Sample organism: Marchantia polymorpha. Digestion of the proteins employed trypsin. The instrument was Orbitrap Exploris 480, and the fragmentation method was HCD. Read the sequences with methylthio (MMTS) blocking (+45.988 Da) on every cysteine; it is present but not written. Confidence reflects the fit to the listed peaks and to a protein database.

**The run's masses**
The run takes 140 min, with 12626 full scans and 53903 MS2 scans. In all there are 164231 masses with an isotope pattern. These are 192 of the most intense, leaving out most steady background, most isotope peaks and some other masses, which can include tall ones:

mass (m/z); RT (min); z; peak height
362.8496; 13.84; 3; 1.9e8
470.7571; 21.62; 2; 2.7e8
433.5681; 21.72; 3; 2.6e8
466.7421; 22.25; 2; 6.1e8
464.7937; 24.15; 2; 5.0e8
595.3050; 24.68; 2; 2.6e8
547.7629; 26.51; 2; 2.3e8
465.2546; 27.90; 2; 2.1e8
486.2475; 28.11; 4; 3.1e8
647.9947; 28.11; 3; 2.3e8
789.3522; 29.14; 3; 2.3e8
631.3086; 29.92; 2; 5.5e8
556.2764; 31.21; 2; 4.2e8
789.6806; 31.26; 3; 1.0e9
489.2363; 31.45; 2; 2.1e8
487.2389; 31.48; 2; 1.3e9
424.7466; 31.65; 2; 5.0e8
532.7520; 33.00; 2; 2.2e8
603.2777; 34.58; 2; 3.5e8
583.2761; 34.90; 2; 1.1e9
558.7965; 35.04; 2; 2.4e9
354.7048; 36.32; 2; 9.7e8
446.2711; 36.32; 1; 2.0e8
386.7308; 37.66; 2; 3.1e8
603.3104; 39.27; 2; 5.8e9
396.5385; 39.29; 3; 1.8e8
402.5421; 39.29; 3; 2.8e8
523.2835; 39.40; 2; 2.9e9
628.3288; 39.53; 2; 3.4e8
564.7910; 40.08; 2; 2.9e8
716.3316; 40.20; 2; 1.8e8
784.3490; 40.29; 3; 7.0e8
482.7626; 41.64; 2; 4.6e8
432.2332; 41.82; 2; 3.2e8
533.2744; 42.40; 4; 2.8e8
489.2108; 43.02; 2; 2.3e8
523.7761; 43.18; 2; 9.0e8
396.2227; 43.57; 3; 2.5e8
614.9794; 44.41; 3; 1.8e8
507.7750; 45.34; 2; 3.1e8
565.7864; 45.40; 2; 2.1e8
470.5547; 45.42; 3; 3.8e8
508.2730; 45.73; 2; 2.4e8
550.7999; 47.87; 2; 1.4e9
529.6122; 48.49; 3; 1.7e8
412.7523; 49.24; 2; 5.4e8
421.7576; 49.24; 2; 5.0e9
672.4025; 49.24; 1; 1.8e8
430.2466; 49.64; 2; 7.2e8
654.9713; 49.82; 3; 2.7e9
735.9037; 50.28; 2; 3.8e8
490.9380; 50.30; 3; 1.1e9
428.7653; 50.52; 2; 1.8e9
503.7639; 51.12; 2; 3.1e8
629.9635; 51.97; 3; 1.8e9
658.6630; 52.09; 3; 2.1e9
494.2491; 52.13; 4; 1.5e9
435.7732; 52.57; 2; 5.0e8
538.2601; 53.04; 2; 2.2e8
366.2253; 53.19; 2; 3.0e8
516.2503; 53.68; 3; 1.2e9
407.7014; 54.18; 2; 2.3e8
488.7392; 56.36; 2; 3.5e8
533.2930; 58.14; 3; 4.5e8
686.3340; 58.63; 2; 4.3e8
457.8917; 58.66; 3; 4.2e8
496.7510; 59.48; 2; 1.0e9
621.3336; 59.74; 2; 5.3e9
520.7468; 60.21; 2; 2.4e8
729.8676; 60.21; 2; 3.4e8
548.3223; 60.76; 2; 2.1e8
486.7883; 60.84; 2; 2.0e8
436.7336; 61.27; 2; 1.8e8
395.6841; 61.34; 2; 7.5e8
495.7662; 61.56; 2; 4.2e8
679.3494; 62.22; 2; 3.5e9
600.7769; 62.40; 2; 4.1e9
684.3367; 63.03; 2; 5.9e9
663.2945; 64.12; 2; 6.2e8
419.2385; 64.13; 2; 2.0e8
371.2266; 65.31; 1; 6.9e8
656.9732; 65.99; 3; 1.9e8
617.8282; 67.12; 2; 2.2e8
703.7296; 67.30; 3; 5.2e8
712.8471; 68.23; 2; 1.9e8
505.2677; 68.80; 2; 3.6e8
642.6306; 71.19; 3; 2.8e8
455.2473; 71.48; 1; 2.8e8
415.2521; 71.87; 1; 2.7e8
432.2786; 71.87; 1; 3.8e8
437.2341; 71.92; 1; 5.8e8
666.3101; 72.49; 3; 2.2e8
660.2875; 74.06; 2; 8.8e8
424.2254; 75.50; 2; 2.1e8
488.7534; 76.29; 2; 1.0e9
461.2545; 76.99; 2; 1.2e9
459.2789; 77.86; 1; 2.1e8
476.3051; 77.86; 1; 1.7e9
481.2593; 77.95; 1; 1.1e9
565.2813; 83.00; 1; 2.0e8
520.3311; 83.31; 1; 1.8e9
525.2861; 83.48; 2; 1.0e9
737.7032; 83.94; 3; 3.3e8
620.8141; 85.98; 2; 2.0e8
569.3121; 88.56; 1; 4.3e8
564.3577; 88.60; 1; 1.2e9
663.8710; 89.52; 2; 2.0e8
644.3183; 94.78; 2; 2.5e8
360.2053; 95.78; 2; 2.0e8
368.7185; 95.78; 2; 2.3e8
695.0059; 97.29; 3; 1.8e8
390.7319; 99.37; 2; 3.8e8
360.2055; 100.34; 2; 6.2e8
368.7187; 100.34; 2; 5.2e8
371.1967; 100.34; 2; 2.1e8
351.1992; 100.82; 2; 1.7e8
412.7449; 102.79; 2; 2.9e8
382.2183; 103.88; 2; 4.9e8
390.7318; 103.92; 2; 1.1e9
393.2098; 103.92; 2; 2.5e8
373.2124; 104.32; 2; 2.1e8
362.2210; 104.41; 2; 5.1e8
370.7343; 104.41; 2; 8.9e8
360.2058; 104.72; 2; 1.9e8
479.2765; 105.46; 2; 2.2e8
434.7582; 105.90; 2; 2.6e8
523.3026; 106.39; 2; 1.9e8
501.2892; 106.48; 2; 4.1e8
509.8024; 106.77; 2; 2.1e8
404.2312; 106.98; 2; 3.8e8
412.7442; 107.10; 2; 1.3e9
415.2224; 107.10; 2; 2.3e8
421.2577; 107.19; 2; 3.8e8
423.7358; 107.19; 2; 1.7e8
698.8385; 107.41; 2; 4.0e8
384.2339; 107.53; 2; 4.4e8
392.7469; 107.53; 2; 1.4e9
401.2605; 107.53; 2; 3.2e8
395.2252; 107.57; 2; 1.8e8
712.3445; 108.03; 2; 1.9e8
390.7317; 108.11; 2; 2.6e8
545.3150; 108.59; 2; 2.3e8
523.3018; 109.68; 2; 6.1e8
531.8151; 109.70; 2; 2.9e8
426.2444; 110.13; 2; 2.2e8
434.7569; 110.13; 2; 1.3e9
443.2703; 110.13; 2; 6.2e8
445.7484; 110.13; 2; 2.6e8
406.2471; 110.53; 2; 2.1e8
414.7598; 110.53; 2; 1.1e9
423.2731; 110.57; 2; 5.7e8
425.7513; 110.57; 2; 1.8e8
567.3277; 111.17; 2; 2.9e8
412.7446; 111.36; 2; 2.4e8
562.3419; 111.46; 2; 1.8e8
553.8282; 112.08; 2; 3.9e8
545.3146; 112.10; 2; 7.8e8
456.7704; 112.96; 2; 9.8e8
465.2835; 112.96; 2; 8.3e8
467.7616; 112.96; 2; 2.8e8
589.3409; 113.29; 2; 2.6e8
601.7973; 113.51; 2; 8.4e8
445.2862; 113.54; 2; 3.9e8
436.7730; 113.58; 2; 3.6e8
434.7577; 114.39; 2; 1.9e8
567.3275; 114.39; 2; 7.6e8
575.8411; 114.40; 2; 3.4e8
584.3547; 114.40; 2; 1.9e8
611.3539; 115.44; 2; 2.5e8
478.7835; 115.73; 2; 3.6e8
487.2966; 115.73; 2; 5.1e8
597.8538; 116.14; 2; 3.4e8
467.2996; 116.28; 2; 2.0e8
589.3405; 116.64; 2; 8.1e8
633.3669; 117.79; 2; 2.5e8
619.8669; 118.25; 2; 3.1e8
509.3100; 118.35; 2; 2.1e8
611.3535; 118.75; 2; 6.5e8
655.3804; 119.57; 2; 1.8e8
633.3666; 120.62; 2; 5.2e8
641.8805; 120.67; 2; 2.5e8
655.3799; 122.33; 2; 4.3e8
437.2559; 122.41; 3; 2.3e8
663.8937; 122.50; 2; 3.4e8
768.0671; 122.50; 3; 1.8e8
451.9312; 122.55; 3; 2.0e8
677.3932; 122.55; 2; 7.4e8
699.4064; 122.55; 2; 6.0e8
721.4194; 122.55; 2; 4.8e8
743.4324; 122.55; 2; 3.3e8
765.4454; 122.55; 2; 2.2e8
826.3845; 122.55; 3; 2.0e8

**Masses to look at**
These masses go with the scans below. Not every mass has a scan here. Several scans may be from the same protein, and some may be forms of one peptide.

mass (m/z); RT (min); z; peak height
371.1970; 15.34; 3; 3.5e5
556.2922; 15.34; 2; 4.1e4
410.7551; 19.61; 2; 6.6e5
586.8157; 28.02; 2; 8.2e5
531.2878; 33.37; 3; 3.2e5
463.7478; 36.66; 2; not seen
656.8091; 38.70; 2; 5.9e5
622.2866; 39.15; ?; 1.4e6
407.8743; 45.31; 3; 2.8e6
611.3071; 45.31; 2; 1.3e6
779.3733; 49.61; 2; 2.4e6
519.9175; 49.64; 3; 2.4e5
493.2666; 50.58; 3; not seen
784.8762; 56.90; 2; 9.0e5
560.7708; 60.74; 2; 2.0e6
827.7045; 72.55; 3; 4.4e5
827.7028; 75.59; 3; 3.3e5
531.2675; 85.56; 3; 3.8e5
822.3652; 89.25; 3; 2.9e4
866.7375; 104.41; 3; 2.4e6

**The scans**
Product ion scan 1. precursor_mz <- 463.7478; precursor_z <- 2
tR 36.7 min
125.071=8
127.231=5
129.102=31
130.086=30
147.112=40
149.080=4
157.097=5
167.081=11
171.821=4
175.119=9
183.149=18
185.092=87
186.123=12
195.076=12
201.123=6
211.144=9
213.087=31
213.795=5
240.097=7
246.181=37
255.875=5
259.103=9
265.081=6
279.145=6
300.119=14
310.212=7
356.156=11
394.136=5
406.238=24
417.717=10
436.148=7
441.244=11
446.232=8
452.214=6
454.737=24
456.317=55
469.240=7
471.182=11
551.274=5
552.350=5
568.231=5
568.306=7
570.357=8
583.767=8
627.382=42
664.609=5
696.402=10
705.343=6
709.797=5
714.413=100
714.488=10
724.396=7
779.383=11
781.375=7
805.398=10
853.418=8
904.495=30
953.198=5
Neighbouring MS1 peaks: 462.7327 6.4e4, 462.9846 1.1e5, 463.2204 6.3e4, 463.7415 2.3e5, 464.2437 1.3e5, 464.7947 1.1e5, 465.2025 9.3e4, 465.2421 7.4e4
Peak assignments:
y(1)	147.112
y(2)	246.181
y(4)	456.317
y(5)	570.357
y(6)	627.382
y(7)	714.413
y(8)++	406.238
b(2)	213.087
b(3)	300.119
b(5)	471.182
b(6)	568.231
y(1)-H2O	129.102
y(1)-NH3	130.086
y(7)-H2O	696.402
b(2)-H2O	195.076
a(2)	185.092
internal-PI-CO	183.149
internal-PI	211.144
internal-SGN	259.103
internal-PIV	310.212
internal-PSGN	356.156
Top hit: DPSGNPIVK 99%
From: DJ-1/PfpI domain-containing protein (AXG93_2841s1030, A0A176WR29)

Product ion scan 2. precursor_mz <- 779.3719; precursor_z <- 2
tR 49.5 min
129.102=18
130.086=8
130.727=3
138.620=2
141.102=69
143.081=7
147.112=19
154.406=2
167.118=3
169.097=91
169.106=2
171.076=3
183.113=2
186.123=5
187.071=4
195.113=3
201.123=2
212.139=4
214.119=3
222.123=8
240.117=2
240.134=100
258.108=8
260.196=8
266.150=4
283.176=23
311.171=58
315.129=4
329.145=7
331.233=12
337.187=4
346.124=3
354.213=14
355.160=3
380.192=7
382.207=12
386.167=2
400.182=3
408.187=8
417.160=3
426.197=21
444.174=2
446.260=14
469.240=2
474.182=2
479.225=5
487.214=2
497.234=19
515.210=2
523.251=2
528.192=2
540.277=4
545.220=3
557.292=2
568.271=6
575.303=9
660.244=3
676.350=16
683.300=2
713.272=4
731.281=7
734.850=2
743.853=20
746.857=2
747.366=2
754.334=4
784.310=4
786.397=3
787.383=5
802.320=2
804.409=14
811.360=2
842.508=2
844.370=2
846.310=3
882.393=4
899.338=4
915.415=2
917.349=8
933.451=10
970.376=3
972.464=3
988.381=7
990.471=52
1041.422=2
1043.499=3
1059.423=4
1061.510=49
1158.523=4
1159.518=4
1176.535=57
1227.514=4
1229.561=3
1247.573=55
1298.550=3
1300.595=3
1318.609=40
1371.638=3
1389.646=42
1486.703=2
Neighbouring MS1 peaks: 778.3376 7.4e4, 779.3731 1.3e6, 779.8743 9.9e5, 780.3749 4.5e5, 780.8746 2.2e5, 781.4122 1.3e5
Peak assignments:
y(1)	147.112
y(2)	260.196
y(3)	331.233
y(4)	446.260
y(5)	575.303
y(6)	676.350
y(7)	804.409
y(8)	933.451
y(9)	990.471
y(10)	1061.510
y(11)	1176.535
y(12)	1247.573
y(13)	1318.609
y(14)	1389.646
y(15)	1486.703
y(15)++	743.853
b(2)	169.097
b(3)	240.134
b(4)	311.171
b(5)	382.207
b(6)	497.234
b(7)	568.271
b(9)	754.334
b(10)	882.393
b(13)	1227.514
b(14)	1298.550
y(1)-H2O	129.102
y(1)-NH3	130.086
y(5)-H2O	557.292
y(7)-H2O	786.397
y(7)-NH3	787.383
y(9)-H2O	972.464
y(10)-H2O	1043.499
y(11)-H2O	1158.523
y(11)-NH3	1159.518
y(12)-H2O	1229.561
y(13)-H2O	1300.595
y(14)-H2O	1371.638
y(15)-H2O++	734.850
b(3)-H2O	222.123
b(6)-H2O	479.225
a(2)	141.102
a(3)	212.139
a(4)	283.176
a(5)	354.213
a(6)	469.240
a(7)	540.277
internal-AA	143.081
internal-AD	187.071
internal-AAA	214.119
internal-EQ	258.108
internal-GEQ	315.129
internal-AAAD	329.145
internal-TED	346.124
internal-AGEQ	386.167
internal-TEDA	417.160
internal-PAAAD	426.197
internal-QTED	474.182
Top hit: APAAADAGEQTEDALK 99%
From: Sas10 C-terminal domain-containing protein (Mp_4g18120, A0AAF6BB54)

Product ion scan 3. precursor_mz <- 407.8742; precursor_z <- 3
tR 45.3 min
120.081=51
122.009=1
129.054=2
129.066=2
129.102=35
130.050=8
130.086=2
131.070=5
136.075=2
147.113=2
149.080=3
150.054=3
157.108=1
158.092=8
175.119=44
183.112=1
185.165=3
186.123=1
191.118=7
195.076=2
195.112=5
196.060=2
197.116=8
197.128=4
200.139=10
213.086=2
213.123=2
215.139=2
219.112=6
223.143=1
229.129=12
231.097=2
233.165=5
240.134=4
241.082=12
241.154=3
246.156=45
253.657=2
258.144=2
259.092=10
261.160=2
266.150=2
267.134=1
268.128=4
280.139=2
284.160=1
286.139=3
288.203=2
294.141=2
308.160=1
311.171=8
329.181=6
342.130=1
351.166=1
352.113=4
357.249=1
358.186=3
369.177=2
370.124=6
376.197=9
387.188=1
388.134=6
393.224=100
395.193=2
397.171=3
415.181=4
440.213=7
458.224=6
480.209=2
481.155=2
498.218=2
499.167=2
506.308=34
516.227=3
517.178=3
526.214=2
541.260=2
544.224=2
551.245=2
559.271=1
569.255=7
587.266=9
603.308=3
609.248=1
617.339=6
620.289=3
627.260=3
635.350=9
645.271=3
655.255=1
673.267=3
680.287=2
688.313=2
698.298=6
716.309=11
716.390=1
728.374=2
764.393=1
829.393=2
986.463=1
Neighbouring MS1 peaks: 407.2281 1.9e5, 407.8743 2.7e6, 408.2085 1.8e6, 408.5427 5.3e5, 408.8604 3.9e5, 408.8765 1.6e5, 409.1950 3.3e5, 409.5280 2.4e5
Peak assignments:
y(1)	175.119
y(2)	246.156
y(3)	393.224
y(3)++	197.116
y(4)	506.308
y(4)++	253.657
y(5)	635.350
y(6)	764.393
b(2)	200.139
b(3)	329.181
b(4)	458.224
b(5)	587.266
b(6)	716.309
b(7)	829.393
y(1)-H2O	157.108
y(1)-NH3	158.092
y(2)-NH3	229.129
y(3)-NH3	376.197
y(5)-H2O	617.339
b(2)-NH3	183.112
b(3)-H2O	311.171
b(4)-H2O	440.213
b(5)-H2O	569.255
b(6)-H2O	698.298
a(5)	559.271
a(6)	688.313
internal-FA-CO	191.118
internal-FA	219.112
internal-EE-CO	231.097
internal-LF-CO	233.165
internal-KE-H2O	240.134
internal-EE-H2O	241.082
internal-KE	258.144
internal-EE	259.092
internal-LF	261.160
internal-KEE-H2O	369.177
internal-EEE-H2O	370.124
internal-KEE	387.188
internal-EEE	388.134
internal-KEEE	516.227
internal-EEEE	517.178
immonium F	120.081
Top hit: AKEEEELFAR 99%
From: Sas10 C-terminal domain-containing protein (Mp_4g18120, A0AAF6BB54)

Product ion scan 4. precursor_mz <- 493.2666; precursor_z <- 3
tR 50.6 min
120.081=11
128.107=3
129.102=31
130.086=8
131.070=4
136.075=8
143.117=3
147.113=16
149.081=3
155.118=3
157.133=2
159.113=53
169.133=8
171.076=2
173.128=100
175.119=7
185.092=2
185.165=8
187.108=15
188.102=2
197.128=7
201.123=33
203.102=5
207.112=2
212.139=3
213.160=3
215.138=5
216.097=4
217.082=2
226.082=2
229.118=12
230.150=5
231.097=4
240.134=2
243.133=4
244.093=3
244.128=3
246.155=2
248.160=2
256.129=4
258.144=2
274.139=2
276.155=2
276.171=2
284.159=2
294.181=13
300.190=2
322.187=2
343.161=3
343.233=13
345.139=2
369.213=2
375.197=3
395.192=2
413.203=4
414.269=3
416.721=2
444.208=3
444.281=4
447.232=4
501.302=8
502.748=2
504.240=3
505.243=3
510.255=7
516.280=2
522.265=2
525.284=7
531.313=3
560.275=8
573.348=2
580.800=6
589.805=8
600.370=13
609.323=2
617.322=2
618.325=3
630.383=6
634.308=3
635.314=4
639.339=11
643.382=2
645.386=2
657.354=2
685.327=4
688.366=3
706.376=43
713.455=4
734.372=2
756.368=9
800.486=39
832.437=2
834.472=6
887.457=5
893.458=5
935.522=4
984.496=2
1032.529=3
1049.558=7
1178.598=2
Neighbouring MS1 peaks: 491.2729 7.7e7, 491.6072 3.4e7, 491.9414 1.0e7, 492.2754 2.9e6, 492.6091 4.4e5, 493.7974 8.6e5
Peak assignments:
y(1)	147.113
y(2)	294.181
y(4)	510.255
y(5)	609.323
y(6)	706.376
y(7)	834.472
y(8)	935.522
y(9)	1049.558
y(9)++	525.284
y(10)	1178.598
y(10)++	589.805
y(11)++	639.339
b(2)	201.123
b(3)	300.190
y(1)-H2O	129.102
y(1)-NH3	130.086
y(2)-H2O	276.171
y(6)-H2O	688.366
y(9)-NH3	1032.529
y(9)-H2O++	516.280
y(10)-H2O++	580.800
a(2)	173.128
internal-VS-CO	159.113
internal-PV-CO	169.133
internal-LV-CO	185.165
internal-VS	187.108
internal-NT-CO	188.102
internal-PV	197.128
internal-TK-H2O	212.139
internal-LV	213.160
internal-NT	216.097
internal-SE	217.082
internal-EN-H2O	226.082
internal-VE	229.118
internal-TK	230.150
internal-EN	244.093
internal-PVS	284.159
internal-VEN	343.161
internal-ENT	345.139
internal-PVSE	413.203
internal-VENT	444.208
immonium F	120.081
Top hit: SLVENTKPVSEFK 99%
From: DJ-1/PfpI domain-containing protein (AXG93_2841s1030, A0A176WR29)

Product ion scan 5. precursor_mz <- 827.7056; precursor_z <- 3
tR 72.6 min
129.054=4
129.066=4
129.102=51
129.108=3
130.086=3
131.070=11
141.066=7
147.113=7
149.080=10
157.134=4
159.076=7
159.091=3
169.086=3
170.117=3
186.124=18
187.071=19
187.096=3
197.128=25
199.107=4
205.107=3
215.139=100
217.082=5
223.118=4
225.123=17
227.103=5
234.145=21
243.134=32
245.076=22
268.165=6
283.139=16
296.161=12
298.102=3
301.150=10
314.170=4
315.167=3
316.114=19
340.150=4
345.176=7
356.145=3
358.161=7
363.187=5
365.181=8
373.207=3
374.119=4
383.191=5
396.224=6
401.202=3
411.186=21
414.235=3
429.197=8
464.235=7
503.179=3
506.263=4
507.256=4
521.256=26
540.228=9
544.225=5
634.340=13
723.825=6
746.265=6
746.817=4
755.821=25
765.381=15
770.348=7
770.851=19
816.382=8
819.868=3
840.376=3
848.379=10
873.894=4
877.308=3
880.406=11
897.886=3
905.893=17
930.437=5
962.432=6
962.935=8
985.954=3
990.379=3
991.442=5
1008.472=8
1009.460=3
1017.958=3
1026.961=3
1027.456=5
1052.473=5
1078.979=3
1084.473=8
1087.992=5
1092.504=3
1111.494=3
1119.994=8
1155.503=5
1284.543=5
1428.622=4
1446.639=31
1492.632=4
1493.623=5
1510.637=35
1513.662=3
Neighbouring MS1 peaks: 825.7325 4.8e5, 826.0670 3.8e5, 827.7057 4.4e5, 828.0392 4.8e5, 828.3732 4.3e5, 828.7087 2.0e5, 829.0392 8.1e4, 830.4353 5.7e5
Peak assignments:
y(1)	147.113
y(2)	234.145
y(3)	363.187
y(4)	464.235
y(5)	521.256
y(6)	634.340
y(7)	765.381
y(7)++	383.191
y(8)	880.406
y(9)	1008.472
y(10)	1155.503
y(11)	1284.543
y(13)	1510.637
y(13)++	755.821
y(14)++	819.868
y(15)++	848.379
y(16)++	905.893
y(17)++	962.432
y(18)++	1026.961
y(19)++	1084.473
y(20)++	1119.994
b(2)	243.134
b(3)	314.170
b(4)	429.197
y(1)-H2O	129.102
y(1)-NH3	130.086
y(3)-H2O	345.176
y(9)-NH3	991.442
y(13)-CH4SO	1446.639
y(13)-H2O	1492.632
y(13)-NH3	1493.623
y(13)-CH4SO++	723.825
y(13)-H2O++	746.817
y(15)-CH4SO++	816.382
y(16)-CH4SO++	873.894
y(17)-CH4SO++	930.437
y(18)-H2O++	1017.958
y(19)-CH4SO++	1052.473
y(20)-CH4SO++	1087.992
b(2)-H2O	225.123
b(3)-H2O	296.161
b(4)-H2O	411.186
b(5)-H2O	540.228
a(2)	215.139
a(4)	401.202
internal-GT-H2O	141.066
internal-GT	159.076
internal-GK	186.124
internal-AD	187.071
internal-PE-CO	199.107
internal-ES	217.082
internal-PE	227.103
internal-DE	245.076
internal-ADE-H2O	298.102
internal-DGK	301.150
internal-ADE	316.114
internal-DEL-H2O	340.150
internal-PEE	356.145
internal-DEL	358.161
internal-LDGK	414.235
internal-PEEM(ox)	503.179
internal-PEEM(ox)QD	746.265
y(17)++ isotope	962.935
y(18)++ isotope	1027.456
Top hit: ELADELDGKPEEM(ox)QDMLGTESK 99%
From: Sas10 C-terminal domain-containing protein (Mp_4g18120, A0AAF6BB54)

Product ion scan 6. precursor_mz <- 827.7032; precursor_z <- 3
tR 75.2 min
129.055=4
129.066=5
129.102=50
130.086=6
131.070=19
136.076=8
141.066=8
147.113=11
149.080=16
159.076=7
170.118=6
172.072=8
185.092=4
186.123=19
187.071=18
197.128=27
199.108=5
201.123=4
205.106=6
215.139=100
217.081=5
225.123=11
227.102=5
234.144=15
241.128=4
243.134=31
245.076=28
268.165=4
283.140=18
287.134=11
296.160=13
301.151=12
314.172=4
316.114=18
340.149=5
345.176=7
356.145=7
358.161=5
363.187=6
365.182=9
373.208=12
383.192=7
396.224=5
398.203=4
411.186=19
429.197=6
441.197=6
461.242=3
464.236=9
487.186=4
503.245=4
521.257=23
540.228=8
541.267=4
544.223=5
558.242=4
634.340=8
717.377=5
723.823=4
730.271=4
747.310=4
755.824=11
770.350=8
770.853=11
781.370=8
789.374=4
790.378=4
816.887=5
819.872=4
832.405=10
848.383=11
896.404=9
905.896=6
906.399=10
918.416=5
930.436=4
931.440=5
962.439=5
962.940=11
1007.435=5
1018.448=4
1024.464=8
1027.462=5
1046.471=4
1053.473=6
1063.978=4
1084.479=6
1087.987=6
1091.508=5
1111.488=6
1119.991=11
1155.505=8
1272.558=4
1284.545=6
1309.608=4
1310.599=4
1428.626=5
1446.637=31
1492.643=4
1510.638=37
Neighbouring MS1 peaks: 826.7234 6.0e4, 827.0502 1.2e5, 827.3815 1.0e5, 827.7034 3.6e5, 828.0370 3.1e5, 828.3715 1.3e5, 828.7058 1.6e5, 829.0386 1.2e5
The same precursor as scan 5, but 3 min later. A modification may sit on another residue here, which would move the fragments between the two sites. Shared peaks include that scan's y(13), y(13)++, y(14)++, y(15)++, y(16)++, y(17)++, y(19)++ and y(20)++.
Peak assignments:
y(1)	147.113
y(2)	234.144
y(3)	363.187
y(4)	464.236
y(5)	521.257
y(6)	634.340
y(7)	781.370
y(8)	896.404
y(9)	1024.464
y(10)	1155.505
y(11)	1284.545
y(13)	1510.638
y(13)++	755.824
y(14)++	819.872
y(15)++	848.383
y(16)++	905.896
y(17)++	962.439
y(19)++	1084.479
y(20)++	1119.991
b(2)	243.134
b(3)	314.172
b(4)	429.197
b(5)	558.242
y(1)-H2O	129.102
y(1)-NH3	130.086
y(3)-H2O	345.176
y(5)-H2O	503.245
y(7)-CH4SO	717.377
y(8)-CH4SO	832.405
y(9)-NH3	1007.435
y(10)-CH4SO	1091.508
y(13)-CH4SO	1446.637
y(13)-H2O	1492.643
y(13)-CH4SO++	723.823
y(13)-NH3++	747.310
y(17)-CH4SO++	930.436
y(18)-NH3++	1018.448
y(20)-CH4SO++	1087.987
y(20)-NH3++	1111.488
b(2)-H2O	225.123
b(3)-H2O	296.160
b(4)-H2O	411.186
b(5)-H2O	540.228
a(2)	215.139
internal-GT-H2O	141.066
internal-GT	159.076
internal-GK	186.123
internal-AD	187.071
internal-PE-CO	199.108
internal-ES	217.081
internal-PE	227.102
internal-DE	245.076
internal-DGK	301.151
internal-ADE	316.114
internal-DEL-H2O	340.149
internal-PEE	356.145
internal-DEL	358.161
internal-DGKP	398.203
internal-PEEM	487.186
internal-PEEMQD	730.271
y(16)++ isotope	906.399
Top hit: ELADELDGKPEEMQDM(ox)LGTESK 99%
From: Sas10 C-terminal domain-containing protein (Mp_4g18120, A0AAF6BB54)

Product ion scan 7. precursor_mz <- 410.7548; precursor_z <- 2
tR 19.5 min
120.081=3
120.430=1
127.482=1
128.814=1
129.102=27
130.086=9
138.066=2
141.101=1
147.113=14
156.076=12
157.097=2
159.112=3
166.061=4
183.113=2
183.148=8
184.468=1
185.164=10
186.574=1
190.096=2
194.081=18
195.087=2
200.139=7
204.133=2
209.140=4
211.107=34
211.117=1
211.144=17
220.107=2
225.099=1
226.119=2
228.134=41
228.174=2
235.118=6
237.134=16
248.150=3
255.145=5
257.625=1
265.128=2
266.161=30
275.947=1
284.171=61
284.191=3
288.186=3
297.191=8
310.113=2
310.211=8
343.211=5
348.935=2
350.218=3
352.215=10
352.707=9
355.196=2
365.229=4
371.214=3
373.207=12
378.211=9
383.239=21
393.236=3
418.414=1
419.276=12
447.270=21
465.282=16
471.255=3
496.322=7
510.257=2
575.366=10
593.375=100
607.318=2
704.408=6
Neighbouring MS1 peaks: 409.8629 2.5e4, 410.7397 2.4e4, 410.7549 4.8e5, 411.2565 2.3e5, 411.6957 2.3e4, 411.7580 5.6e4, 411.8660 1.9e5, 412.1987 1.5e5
Peak assignments:
y(1)	147.113
y(2)	284.171
y(3)	383.239
y(4)	496.322
y(5)	593.375
y(5)++	297.191
b(2)	228.134
y(1)-H2O	129.102
y(1)-NH3	130.086
y(2)-H2O	266.161
y(3)-H2O	365.229
y(6)-NH3	704.408
y(6)-NH3++	352.707
b(2)-NH3	211.107
a(2)	200.139
internal-PL-CO	183.148
internal-VH-CO	209.140
internal-PL	211.144
internal-QP	226.119
internal-VH	237.134
internal-PLV	310.211
internal-LVH	350.218
internal-PLVH	447.270
Top hit: VQPLVHK 85%
From: Sas10 C-terminal domain-containing protein (Mp_4g18120, A0AAF6BB54)

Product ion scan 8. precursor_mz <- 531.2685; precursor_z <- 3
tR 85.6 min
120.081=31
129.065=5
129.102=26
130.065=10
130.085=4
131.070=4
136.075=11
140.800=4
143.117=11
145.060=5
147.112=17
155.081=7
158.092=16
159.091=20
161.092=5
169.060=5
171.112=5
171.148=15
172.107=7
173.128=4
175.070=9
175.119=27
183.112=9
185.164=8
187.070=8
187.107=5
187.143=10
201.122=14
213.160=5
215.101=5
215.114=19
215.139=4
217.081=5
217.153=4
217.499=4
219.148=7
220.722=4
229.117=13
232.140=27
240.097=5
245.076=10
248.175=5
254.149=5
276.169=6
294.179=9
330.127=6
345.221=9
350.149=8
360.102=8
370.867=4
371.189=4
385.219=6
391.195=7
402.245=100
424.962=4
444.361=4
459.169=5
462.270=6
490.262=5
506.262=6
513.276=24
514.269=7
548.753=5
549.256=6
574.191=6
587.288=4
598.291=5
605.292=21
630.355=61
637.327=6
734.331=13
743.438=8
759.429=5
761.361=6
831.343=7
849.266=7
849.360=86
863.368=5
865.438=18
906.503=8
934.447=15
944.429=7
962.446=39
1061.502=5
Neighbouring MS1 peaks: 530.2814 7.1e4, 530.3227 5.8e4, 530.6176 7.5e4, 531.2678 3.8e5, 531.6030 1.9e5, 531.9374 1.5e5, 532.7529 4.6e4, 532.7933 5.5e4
Peak assignments:
y(1)	175.119
y(2)	232.140
y(3)	345.221
y(4)	402.245
y(6)	630.355
y(7)	743.438
b(2)	276.169
b(3)	391.195
b(4)	490.262
b(5)	605.292
b(6)	734.331
b(7)	849.360
b(8)	962.446
b(9)	1061.502
y(1)-NH3	158.092
y(2)-NH3	215.114
y(4)-NH3	385.219
y(5)-H2O	513.276
b(5)-H2O	587.288
b(7)-H2O	831.343
b(8)-H2O	944.429
a(2)	248.175
a(4)	462.270
a(8)	934.447
internal-GL-CO	143.117
internal-EG-H2O	169.060
internal-GL	171.112
internal-LV-CO	185.164
internal-EG	187.070
internal-DV-CO	187.107
internal-DL-CO	201.122
internal-LV	213.160
internal-DV	215.101
internal-DE-CO	217.081
internal-DL	229.117
internal-DE	245.076
internal-DVD	330.127
internal-DED	360.102
internal-DVDE	459.169
immonium F	120.081
Top hit: KFDVDEDLVEGLGR 99%
From: Sas10 C-terminal domain-containing protein (Mp_4g18120, A0AAF6BB54)

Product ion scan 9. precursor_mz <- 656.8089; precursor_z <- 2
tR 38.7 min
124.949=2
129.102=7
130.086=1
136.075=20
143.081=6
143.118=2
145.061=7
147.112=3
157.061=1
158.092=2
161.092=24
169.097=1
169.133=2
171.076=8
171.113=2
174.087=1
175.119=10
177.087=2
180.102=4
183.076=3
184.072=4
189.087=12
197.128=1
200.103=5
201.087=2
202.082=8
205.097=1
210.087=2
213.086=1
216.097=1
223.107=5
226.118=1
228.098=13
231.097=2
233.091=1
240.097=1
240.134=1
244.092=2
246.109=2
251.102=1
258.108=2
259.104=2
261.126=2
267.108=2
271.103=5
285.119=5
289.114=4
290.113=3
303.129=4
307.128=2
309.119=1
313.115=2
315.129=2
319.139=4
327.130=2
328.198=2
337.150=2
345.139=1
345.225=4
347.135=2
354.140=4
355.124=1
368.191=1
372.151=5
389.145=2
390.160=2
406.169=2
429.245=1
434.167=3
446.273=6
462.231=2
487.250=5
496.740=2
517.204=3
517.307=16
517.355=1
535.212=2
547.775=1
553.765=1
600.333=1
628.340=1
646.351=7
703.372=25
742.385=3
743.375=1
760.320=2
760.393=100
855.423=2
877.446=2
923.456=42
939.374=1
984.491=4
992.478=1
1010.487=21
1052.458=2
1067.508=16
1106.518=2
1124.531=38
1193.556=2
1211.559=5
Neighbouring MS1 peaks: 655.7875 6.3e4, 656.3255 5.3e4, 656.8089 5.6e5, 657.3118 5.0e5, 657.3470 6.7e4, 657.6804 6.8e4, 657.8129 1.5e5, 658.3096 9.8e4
Peak assignments:
y(1)	175.119
y(3)	345.225
y(4)	446.273
y(5)	517.307
y(6)	646.351
y(7)	703.372
y(8)	760.393
y(9)	923.456
y(9)++	462.231
y(10)	1010.487
y(11)	1067.508
y(12)	1124.531
y(13)	1211.559
b(2)	189.087
b(3)	246.109
b(4)	303.129
b(5)	390.160
y(1)-NH3	158.092
y(3)-NH3	328.198
y(4)-NH3	429.245
y(6)-H2O	628.340
y(8)-H2O	742.385
y(10)-H2O	992.478
y(10)-H2O++	496.740
y(12)-H2O	1106.518
y(12)-H2O++	553.765
y(13)-H2O	1193.556
b(2)-H2O	171.076
b(3)-H2O	228.098
b(4)-H2O	285.119
b(5)-H2O	372.151
b(6)-H2O	535.212
a(2)	161.092
internal-GI-CO	143.118
internal-SG	145.061
internal-GI	171.113
internal-EA-H2O	183.076
internal-SGG-H2O	184.072
internal-EA	201.087
internal-SGG	202.082
internal-SY-CO	223.107
internal-SY-H2O	233.091
internal-GEA-H2O	240.097
internal-GGE	244.092
internal-SY	251.102
internal-GEA	258.108
internal-SGGS	289.114
internal-GGEA	315.129
immonium Y	136.075
Top hit: TSGGSYGGEATGIR 99%
From: Sas10 C-terminal domain-containing protein (Mp_4g18120, A0AAF6BB54)

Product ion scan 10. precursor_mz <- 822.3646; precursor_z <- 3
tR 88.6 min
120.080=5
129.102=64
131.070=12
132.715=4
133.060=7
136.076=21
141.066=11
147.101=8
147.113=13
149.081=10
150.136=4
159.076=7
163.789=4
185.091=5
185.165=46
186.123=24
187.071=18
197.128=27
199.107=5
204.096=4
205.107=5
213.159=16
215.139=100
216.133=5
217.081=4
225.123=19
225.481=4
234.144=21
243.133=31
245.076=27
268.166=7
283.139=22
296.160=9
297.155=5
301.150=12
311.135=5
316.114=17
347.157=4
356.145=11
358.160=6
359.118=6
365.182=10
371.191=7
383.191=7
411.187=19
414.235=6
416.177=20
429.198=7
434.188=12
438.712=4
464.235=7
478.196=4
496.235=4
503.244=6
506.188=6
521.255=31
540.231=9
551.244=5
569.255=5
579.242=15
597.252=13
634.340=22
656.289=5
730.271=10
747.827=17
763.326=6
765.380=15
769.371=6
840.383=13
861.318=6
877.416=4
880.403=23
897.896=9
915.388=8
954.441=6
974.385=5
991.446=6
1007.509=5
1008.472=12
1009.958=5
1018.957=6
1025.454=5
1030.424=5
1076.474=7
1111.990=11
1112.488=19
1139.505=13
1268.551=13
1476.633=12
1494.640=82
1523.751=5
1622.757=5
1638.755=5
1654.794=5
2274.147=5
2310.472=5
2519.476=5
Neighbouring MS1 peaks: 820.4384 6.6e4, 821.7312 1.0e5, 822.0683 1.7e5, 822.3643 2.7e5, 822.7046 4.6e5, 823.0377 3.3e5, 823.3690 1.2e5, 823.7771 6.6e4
Compared with scan 6, the neutral mass is about 16.02 Da lighter. The peaks in common include scan 6's b(2), b(4), y(1), y(2), y(4), y(5) and y(6). Moved by the same mass, divided by the ion's charge: that scan's y(8) to 880.403, y(10) to 1139.505, y(11) to 1268.551, y(13) to 1494.640, y(13)++ to 747.827.
Peak assignments:
y(1)	147.113
y(2)	234.144
y(4)	464.235
y(5)	521.255
y(6)	634.340
y(7)	765.380
y(7)++	383.191
y(8)	880.403
y(9)	1008.472
y(10)	1139.505
y(11)	1268.551
y(13)	1494.640
y(13)++	747.827
y(14)	1622.757
y(15)++	840.383
y(16)++	897.896
y(17)++	954.441
y(18)++	1018.957
y(19)++	1076.474
y(20)++	1111.990
b(2)	243.133
b(4)	429.198
y(1)-H2O	129.102
y(2)-H2O	216.133
y(5)-H2O	503.244
y(9)-NH3	991.446
y(13)-H2O	1476.633
y(18)-H2O++	1009.958
b(2)-H2O	225.123
b(3)-H2O	296.160
b(4)-H2O	411.187
b(5)-H2O	540.231
a(2)	215.139
internal-GT-H2O	141.066
internal-GT	159.076
internal-GK	186.123
internal-AD	187.071
internal-ES	217.081
internal-DE	245.076
internal-DGK	301.150
internal-ADE	316.114
internal-PEE	356.145
internal-DEL	358.160
internal-LDGK	414.235
internal-PEEMQD	730.271
y(20)++ isotope	1112.488
Top hit: ELADELDGKPEEMQDMLGTESK 90%
From: Sas10 C-terminal domain-containing protein (Mp_4g18120, A0AAF6BB54)

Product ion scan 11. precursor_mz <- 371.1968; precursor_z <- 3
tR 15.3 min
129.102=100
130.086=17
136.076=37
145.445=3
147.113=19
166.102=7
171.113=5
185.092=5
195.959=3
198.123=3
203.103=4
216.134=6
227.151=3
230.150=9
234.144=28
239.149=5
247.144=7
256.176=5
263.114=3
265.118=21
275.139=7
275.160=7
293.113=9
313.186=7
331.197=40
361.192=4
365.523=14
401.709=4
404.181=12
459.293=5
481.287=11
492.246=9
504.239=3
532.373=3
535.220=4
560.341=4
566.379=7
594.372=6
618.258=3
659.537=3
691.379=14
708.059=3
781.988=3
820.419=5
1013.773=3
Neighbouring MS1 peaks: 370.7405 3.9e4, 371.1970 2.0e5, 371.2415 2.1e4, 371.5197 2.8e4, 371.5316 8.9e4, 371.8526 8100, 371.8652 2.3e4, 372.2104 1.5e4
Peak assignments:
y(1)	147.113
y(2)	234.144
y(3)	331.197
y(3)++	166.102
y(4)	459.293
y(4)++	230.150
y(5)	560.341
y(6)	691.379
y(7)	820.419
y(8)++	492.246
y(1)-H2O	129.102
y(1)-NH3	130.086
y(2)-H2O	216.134
y(3)-H2O	313.186
y(7)-H2O++	401.709
b(2)-NH3	275.139
b(3)-NH3	404.181
b(4)-NH3	535.220
precursor-NH3+++	365.523
internal-PS	185.092
internal-YE-CO	265.118
internal-YE	293.113
internal-MTK	361.192
immonium Y	136.076
Top hit: KYEMTKPSK 99%
From: Sas10 C-terminal domain-containing protein (Mp_4g18120, A0AAF6BB54)

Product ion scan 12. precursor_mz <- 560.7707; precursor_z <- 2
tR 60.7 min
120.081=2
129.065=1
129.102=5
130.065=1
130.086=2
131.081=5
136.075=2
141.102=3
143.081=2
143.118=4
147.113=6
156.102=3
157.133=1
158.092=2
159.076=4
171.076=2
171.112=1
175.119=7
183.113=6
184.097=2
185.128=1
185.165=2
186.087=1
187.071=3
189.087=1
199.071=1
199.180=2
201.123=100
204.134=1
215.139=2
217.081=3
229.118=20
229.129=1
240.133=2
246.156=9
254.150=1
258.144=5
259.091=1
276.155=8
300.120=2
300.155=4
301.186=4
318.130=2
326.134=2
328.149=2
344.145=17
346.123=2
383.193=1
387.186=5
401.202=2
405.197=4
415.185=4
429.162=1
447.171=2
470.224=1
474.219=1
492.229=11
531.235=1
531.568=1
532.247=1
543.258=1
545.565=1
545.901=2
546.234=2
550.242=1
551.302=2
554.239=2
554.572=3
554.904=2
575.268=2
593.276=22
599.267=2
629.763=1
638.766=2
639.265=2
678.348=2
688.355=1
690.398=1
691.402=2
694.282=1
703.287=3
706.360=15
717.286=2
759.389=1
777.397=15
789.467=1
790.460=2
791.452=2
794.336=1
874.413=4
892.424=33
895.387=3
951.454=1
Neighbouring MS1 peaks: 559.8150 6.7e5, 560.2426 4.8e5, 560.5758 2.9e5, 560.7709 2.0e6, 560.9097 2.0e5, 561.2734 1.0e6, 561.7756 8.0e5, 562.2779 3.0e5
Peak assignments:
y(1)	147.113
y(2)	276.155
y(3)	405.197
y(4)	492.229
y(5)	593.276
y(6)	706.360
y(7)	777.397
y(8)	892.424
b(2)	229.118
b(3)	344.145
b(4)	415.185
y(1)-H2O	129.102
y(1)-NH3	130.086
y(2)-H2O	258.144
y(3)-H2O	387.186
y(4)-H2O	474.219
y(5)-H2O	575.268
y(6)-H2O	688.355
y(7)-H2O	759.389
y(8)-H2O	874.413
b(3)-H2O	326.134
a(2)	201.123
internal-AL-CO	157.133
internal-DA-CO	159.076
internal-TS-H2O	171.076
internal-AL	185.128
internal-DA	187.071
internal-TS	189.087
internal-SE-H2O	199.071
internal-LT	215.139
internal-SE	217.081
internal-EE	259.091
internal-TSE-H2O	300.120
internal-LDA	300.155
internal-TSE	318.130
internal-SEE	346.123
internal-DALT	401.202
internal-TSEE	447.171
Top hit: DLDALTSEEK 99%
From: Sas10 C-terminal domain-containing protein (Mp_4g18120, A0AAF6BB54)

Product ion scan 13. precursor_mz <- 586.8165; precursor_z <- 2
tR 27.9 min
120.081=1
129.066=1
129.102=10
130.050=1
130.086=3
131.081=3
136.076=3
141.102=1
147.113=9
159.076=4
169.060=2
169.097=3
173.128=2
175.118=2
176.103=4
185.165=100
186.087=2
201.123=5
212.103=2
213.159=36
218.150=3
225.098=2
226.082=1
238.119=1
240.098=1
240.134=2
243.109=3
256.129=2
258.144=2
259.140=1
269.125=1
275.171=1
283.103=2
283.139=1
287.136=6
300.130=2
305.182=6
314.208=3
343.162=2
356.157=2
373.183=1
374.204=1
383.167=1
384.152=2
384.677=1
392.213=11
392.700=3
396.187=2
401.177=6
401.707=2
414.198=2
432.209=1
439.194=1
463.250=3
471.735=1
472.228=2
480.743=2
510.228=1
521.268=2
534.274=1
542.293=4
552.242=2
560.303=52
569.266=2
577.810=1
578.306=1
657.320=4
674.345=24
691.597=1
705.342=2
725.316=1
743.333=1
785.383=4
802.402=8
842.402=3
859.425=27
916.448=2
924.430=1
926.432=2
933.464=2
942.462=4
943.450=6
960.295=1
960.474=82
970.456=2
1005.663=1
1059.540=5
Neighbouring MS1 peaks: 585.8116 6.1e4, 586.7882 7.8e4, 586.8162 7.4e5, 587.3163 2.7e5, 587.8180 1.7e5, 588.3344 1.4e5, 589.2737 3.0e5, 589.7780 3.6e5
Peak assignments:
y(1)	147.113
y(2)	218.150
y(3)	305.182
y(4)	392.213
y(5)	463.250
y(6)	560.303
y(7)	674.345
y(8)	802.402
y(8)++	401.707
y(9)	859.425
y(10)	960.474
y(10)++	480.743
y(11)	1059.540
b(2)	213.159
b(3)	314.208
y(1)-H2O	129.102
y(1)-NH3	130.086
y(2)-NH3	201.123
y(4)-H2O	374.204
y(6)-H2O	542.293
y(7)-NH3	657.320
y(8)-NH3	785.383
y(8)-H2O++	392.700
y(9)-NH3	842.402
y(10)-H2O	942.462
y(10)-NH3	943.450
y(10)-H2O++	471.735
y(10)-NH3++	472.228
y(11)-H2O++	521.268
a(2)	185.165
precursor-H2O++	577.810
precursor-NH3++	578.306
internal-TG-CO	131.081
internal-PA-CO	141.102
internal-TG	159.076
internal-PA	169.097
internal-GQ	186.087
internal-NP	212.103
internal-PAS-H2O	238.119
internal-VTG-H2O	240.134
internal-QN	243.109
internal-PAS	256.129
internal-VTG	258.144
internal-TGQ-H2O	269.125
internal-NPA	283.139
internal-TGQ	287.136
internal-GQN	300.130
internal-PASS	343.162
internal-TGQN	401.177
internal-PASSA	414.198
Top hit: LVTGQNPASSAK 99%
From: DJ-1/PfpI domain-containing protein (AXG93_2841s1030, A0A176WR29)

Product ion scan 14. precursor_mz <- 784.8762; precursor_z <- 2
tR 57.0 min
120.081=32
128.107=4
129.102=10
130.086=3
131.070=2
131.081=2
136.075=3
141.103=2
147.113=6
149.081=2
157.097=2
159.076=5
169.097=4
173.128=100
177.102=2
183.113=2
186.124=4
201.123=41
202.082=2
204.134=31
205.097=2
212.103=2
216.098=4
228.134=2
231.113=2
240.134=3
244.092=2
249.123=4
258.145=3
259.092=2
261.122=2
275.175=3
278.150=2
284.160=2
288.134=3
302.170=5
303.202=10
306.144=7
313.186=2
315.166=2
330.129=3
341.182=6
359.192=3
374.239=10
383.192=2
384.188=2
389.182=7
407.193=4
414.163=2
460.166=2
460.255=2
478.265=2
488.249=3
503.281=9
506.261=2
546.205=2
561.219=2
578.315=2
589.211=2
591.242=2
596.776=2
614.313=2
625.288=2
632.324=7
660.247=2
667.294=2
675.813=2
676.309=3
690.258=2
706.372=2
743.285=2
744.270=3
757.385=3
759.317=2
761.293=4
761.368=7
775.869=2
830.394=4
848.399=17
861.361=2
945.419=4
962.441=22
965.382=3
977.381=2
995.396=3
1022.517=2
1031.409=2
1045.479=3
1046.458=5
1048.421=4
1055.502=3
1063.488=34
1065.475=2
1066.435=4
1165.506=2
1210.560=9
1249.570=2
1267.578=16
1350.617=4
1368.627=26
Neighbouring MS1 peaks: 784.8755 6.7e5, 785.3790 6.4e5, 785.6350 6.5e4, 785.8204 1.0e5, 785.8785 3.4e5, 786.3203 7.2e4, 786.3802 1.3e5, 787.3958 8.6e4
Peak assignments:
y(1)	147.113
y(2)	204.134
y(3)	303.202
y(4)	374.239
y(5)	503.281
y(6)	632.324
y(7)	761.368
y(8)	848.399
y(9)	962.441
y(10)	1063.488
y(11)	1210.560
y(12)	1267.578
y(13)	1368.627
b(2)	201.123
b(3)	302.170
b(4)	359.192
b(5)	506.261
y(1)-H2O	129.102
y(1)-NH3	130.086
y(2)-H2O	186.124
y(6)-H2O	614.313
y(8)-H2O	830.394
y(9)-NH3	945.419
y(10)-H2O	1045.479
y(10)-NH3	1046.458
y(11)-H2O++	596.776
y(12)-H2O	1249.570
y(12)-H2O++	625.288
y(13)-H2O	1350.617
y(13)-H2O++	675.813
y(13)-NH3++	676.309
b(2)-H2O	183.113
b(3)-H2O	284.160
b(4)-H2O	341.182
b(5)-H2O	488.249
a(2)	173.128
a(5)	478.265
precursor-H2O++	775.869
internal-TG-CO	131.081
internal-VG	157.097
internal-TG	159.076
internal-GF-CO	177.102
internal-NS	202.082
internal-GF	205.097
internal-TN	216.098
internal-AVG	228.134
internal-FT-H2O	231.113
internal-VTG-H2O	240.134
internal-FT	249.123
internal-VTG	258.145
internal-EE	259.092
internal-TGF-H2O	288.134
internal-TGF	306.144
internal-EEA	330.129
internal-TGFT	407.193
internal-NSEE	460.166
immonium F	120.081
Top hit: TVTGFTNSEEEAVGK 99%
From: DJ-1/PfpI domain-containing protein (AXG93_2841s1030, A0A176WR29)

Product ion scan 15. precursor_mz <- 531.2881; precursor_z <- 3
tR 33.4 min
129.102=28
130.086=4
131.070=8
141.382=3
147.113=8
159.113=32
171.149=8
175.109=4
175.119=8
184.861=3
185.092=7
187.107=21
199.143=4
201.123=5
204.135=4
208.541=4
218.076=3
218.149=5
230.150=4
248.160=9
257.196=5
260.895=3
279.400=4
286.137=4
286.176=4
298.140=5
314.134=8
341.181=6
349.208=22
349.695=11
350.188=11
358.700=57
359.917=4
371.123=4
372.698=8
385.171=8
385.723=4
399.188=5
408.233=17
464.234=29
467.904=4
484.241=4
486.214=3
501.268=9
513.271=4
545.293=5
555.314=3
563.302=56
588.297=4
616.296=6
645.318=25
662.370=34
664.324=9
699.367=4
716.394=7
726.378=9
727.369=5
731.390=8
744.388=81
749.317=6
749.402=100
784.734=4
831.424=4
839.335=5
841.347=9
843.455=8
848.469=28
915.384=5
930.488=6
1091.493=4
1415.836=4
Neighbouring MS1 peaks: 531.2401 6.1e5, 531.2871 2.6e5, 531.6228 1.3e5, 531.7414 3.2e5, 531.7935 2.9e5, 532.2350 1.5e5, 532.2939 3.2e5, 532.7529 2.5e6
Peak assignments:
y(1)	147.113
y(2)	248.160
y(3)	349.208
y(3)++	175.109
y(4)	464.234
y(5)	563.302
y(6)	662.370
y(7)	749.402
y(8)	848.469
b(2)	257.196
b(2)++	129.102
b(4)	501.268
b(5)	588.297
b(6)	645.318
b(7)	744.388
b(7)++	372.698
b(8)	843.455
b(9)	930.488
y(1)-NH3	130.086
y(2)-H2O	230.150
y(5)-H2O	545.293
y(7)-H2O	731.390
b(4)-NH3	484.241
b(5)-NH3++	286.137
b(7)-H2O	726.378
a(7)	716.394
internal-VS-CO	159.113
internal-VV-CO	171.149
internal-VS	187.107
internal-VV	199.143
internal-VVS	286.176
Top hit: KKEDSGVVSVVDTTK 99%
From: U2A'/phosphoprotein 32 family A C-terminal domain-containing protein (AXG93_2675s1040, A0A176VQV7)

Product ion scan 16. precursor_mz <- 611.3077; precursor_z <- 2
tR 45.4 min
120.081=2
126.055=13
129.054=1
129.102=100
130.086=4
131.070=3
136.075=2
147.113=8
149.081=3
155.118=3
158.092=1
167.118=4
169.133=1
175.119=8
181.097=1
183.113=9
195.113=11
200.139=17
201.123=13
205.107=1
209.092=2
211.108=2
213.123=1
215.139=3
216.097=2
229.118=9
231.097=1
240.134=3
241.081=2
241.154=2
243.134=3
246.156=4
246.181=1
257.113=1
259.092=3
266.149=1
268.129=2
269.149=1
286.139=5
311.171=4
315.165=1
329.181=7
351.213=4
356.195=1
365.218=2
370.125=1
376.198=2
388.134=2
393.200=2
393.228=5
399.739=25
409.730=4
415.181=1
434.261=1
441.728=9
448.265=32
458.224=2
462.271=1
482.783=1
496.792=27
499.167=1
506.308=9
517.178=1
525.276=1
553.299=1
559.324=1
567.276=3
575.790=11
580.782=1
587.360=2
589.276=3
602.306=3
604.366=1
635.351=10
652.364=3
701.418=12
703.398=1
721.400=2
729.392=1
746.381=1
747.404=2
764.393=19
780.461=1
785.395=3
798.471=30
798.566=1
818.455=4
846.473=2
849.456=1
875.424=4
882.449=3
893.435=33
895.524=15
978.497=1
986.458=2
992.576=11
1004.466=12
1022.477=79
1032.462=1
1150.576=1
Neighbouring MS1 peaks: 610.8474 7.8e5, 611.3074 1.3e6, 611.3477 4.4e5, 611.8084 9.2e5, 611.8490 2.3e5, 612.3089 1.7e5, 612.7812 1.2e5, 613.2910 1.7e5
The same neutral mass as scan 3, at another charge and at about the same time. Shared peaks include scan 3's b(3), b(4), y(1), y(2), y(3), y(4), y(5) and y(6).
Peak assignments:
y(1)	175.119
y(2)	246.156
y(3)	393.228
y(4)	506.308
y(5)	635.351
y(6)	764.393
y(7)	893.435
y(8)	1022.477
y(9)	1150.576
y(9)++	575.790
b(2)	200.139
b(3)	329.181
b(4)	458.224
y(1)-NH3	158.092
y(3)-NH3	376.198
y(6)-H2O	746.381
y(7)-H2O	875.424
y(8)-H2O	1004.466
y(9)-NH3++	567.276
b(2)-NH3	183.113
b(3)-H2O	311.171
precursor-H2O++	602.306
internal-EEE-H2O	370.125
internal-EEE	388.134
internal-EEEE	517.178
immonium F	120.081
Top hit: AKEEEELFAR 99%
From: Sas10 C-terminal domain-containing protein (Mp_4g18120, A0AAF6BB54)

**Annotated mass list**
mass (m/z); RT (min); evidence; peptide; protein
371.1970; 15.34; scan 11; KYEMTKPSK; Sas10 C-terminal domain-containing protein (A0AAF6BB54)
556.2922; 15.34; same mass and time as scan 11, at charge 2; KYEMTKPSK; Sas10 C-terminal domain-containing protein (A0AAF6BB54)
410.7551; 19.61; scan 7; VQPLVHK; Sas10 C-terminal domain-containing protein (A0AAF6BB54)
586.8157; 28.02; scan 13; LVTGQNPASSAK; DJ-1/PfpI domain-containing protein (A0A176WR29)
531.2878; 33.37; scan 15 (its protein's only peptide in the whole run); KKEDSGVVSVVDTTK; U2A'/phosphoprotein 32 family A C-terminal domain-containing protein (A0A176VQV7) (rests on one peptide)
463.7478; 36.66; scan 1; DPSGNPIVK; DJ-1/PfpI domain-containing protein (A0A176WR29)
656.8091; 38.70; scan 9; TSGGSYGGEATGIR; Sas10 C-terminal domain-containing protein (A0AAF6BB54)
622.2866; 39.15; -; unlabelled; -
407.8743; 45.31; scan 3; AKEEEELFAR; Sas10 C-terminal domain-containing protein (A0AAF6BB54)
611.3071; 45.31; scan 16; AKEEEELFAR; Sas10 C-terminal domain-containing protein (A0AAF6BB54)
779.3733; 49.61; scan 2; APAAADAGEQTEDALK; Sas10 C-terminal domain-containing protein (A0AAF6BB54)
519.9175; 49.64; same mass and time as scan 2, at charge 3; APAAADAGEQTEDALK; Sas10 C-terminal domain-containing protein (A0AAF6BB54)
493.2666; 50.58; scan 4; SLVENTKPVSEFK; DJ-1/PfpI domain-containing protein (A0A176WR29)
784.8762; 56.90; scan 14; TVTGFTNSEEEAVGK; DJ-1/PfpI domain-containing protein (A0A176WR29)
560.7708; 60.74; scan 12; DLDALTSEEK; Sas10 C-terminal domain-containing protein (A0AAF6BB54)
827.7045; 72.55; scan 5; ELADELDGKPEEM(ox)QDMLGTESK; Sas10 C-terminal domain-containing protein (A0AAF6BB54)
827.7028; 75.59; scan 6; ELADELDGKPEEMQDM(ox)LGTESK; Sas10 C-terminal domain-containing protein (A0AAF6BB54)
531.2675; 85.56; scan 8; KFDVDEDLVEGLGR; Sas10 C-terminal domain-containing protein (A0AAF6BB54)
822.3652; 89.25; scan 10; ELADELDGKPEEMQDMLGTESK; Sas10 C-terminal domain-containing protein (A0AAF6BB54)
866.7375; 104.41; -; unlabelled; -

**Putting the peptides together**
- Scans 1, 4, 13 and 14: 4 peptides of DJ-1/PfpI domain-containing protein (AXG93_2841s1030, A0A176WR29). These scans cover residues 80-92, 148-156, 159-173 and 208-219 of its 229 residues.
- Scans 2, 3, 5, 6, 7, 8, 9, 10, 11, 12 and 16: 8 peptides of Sas10 C-terminal domain-containing protein (Mp_4g18120, A0AAF6BB54). These scans cover residues 13-26, 216-225, 254-260, 341-356, 420-441, 454-463, 555-563 and 668-681 of its 692 residues.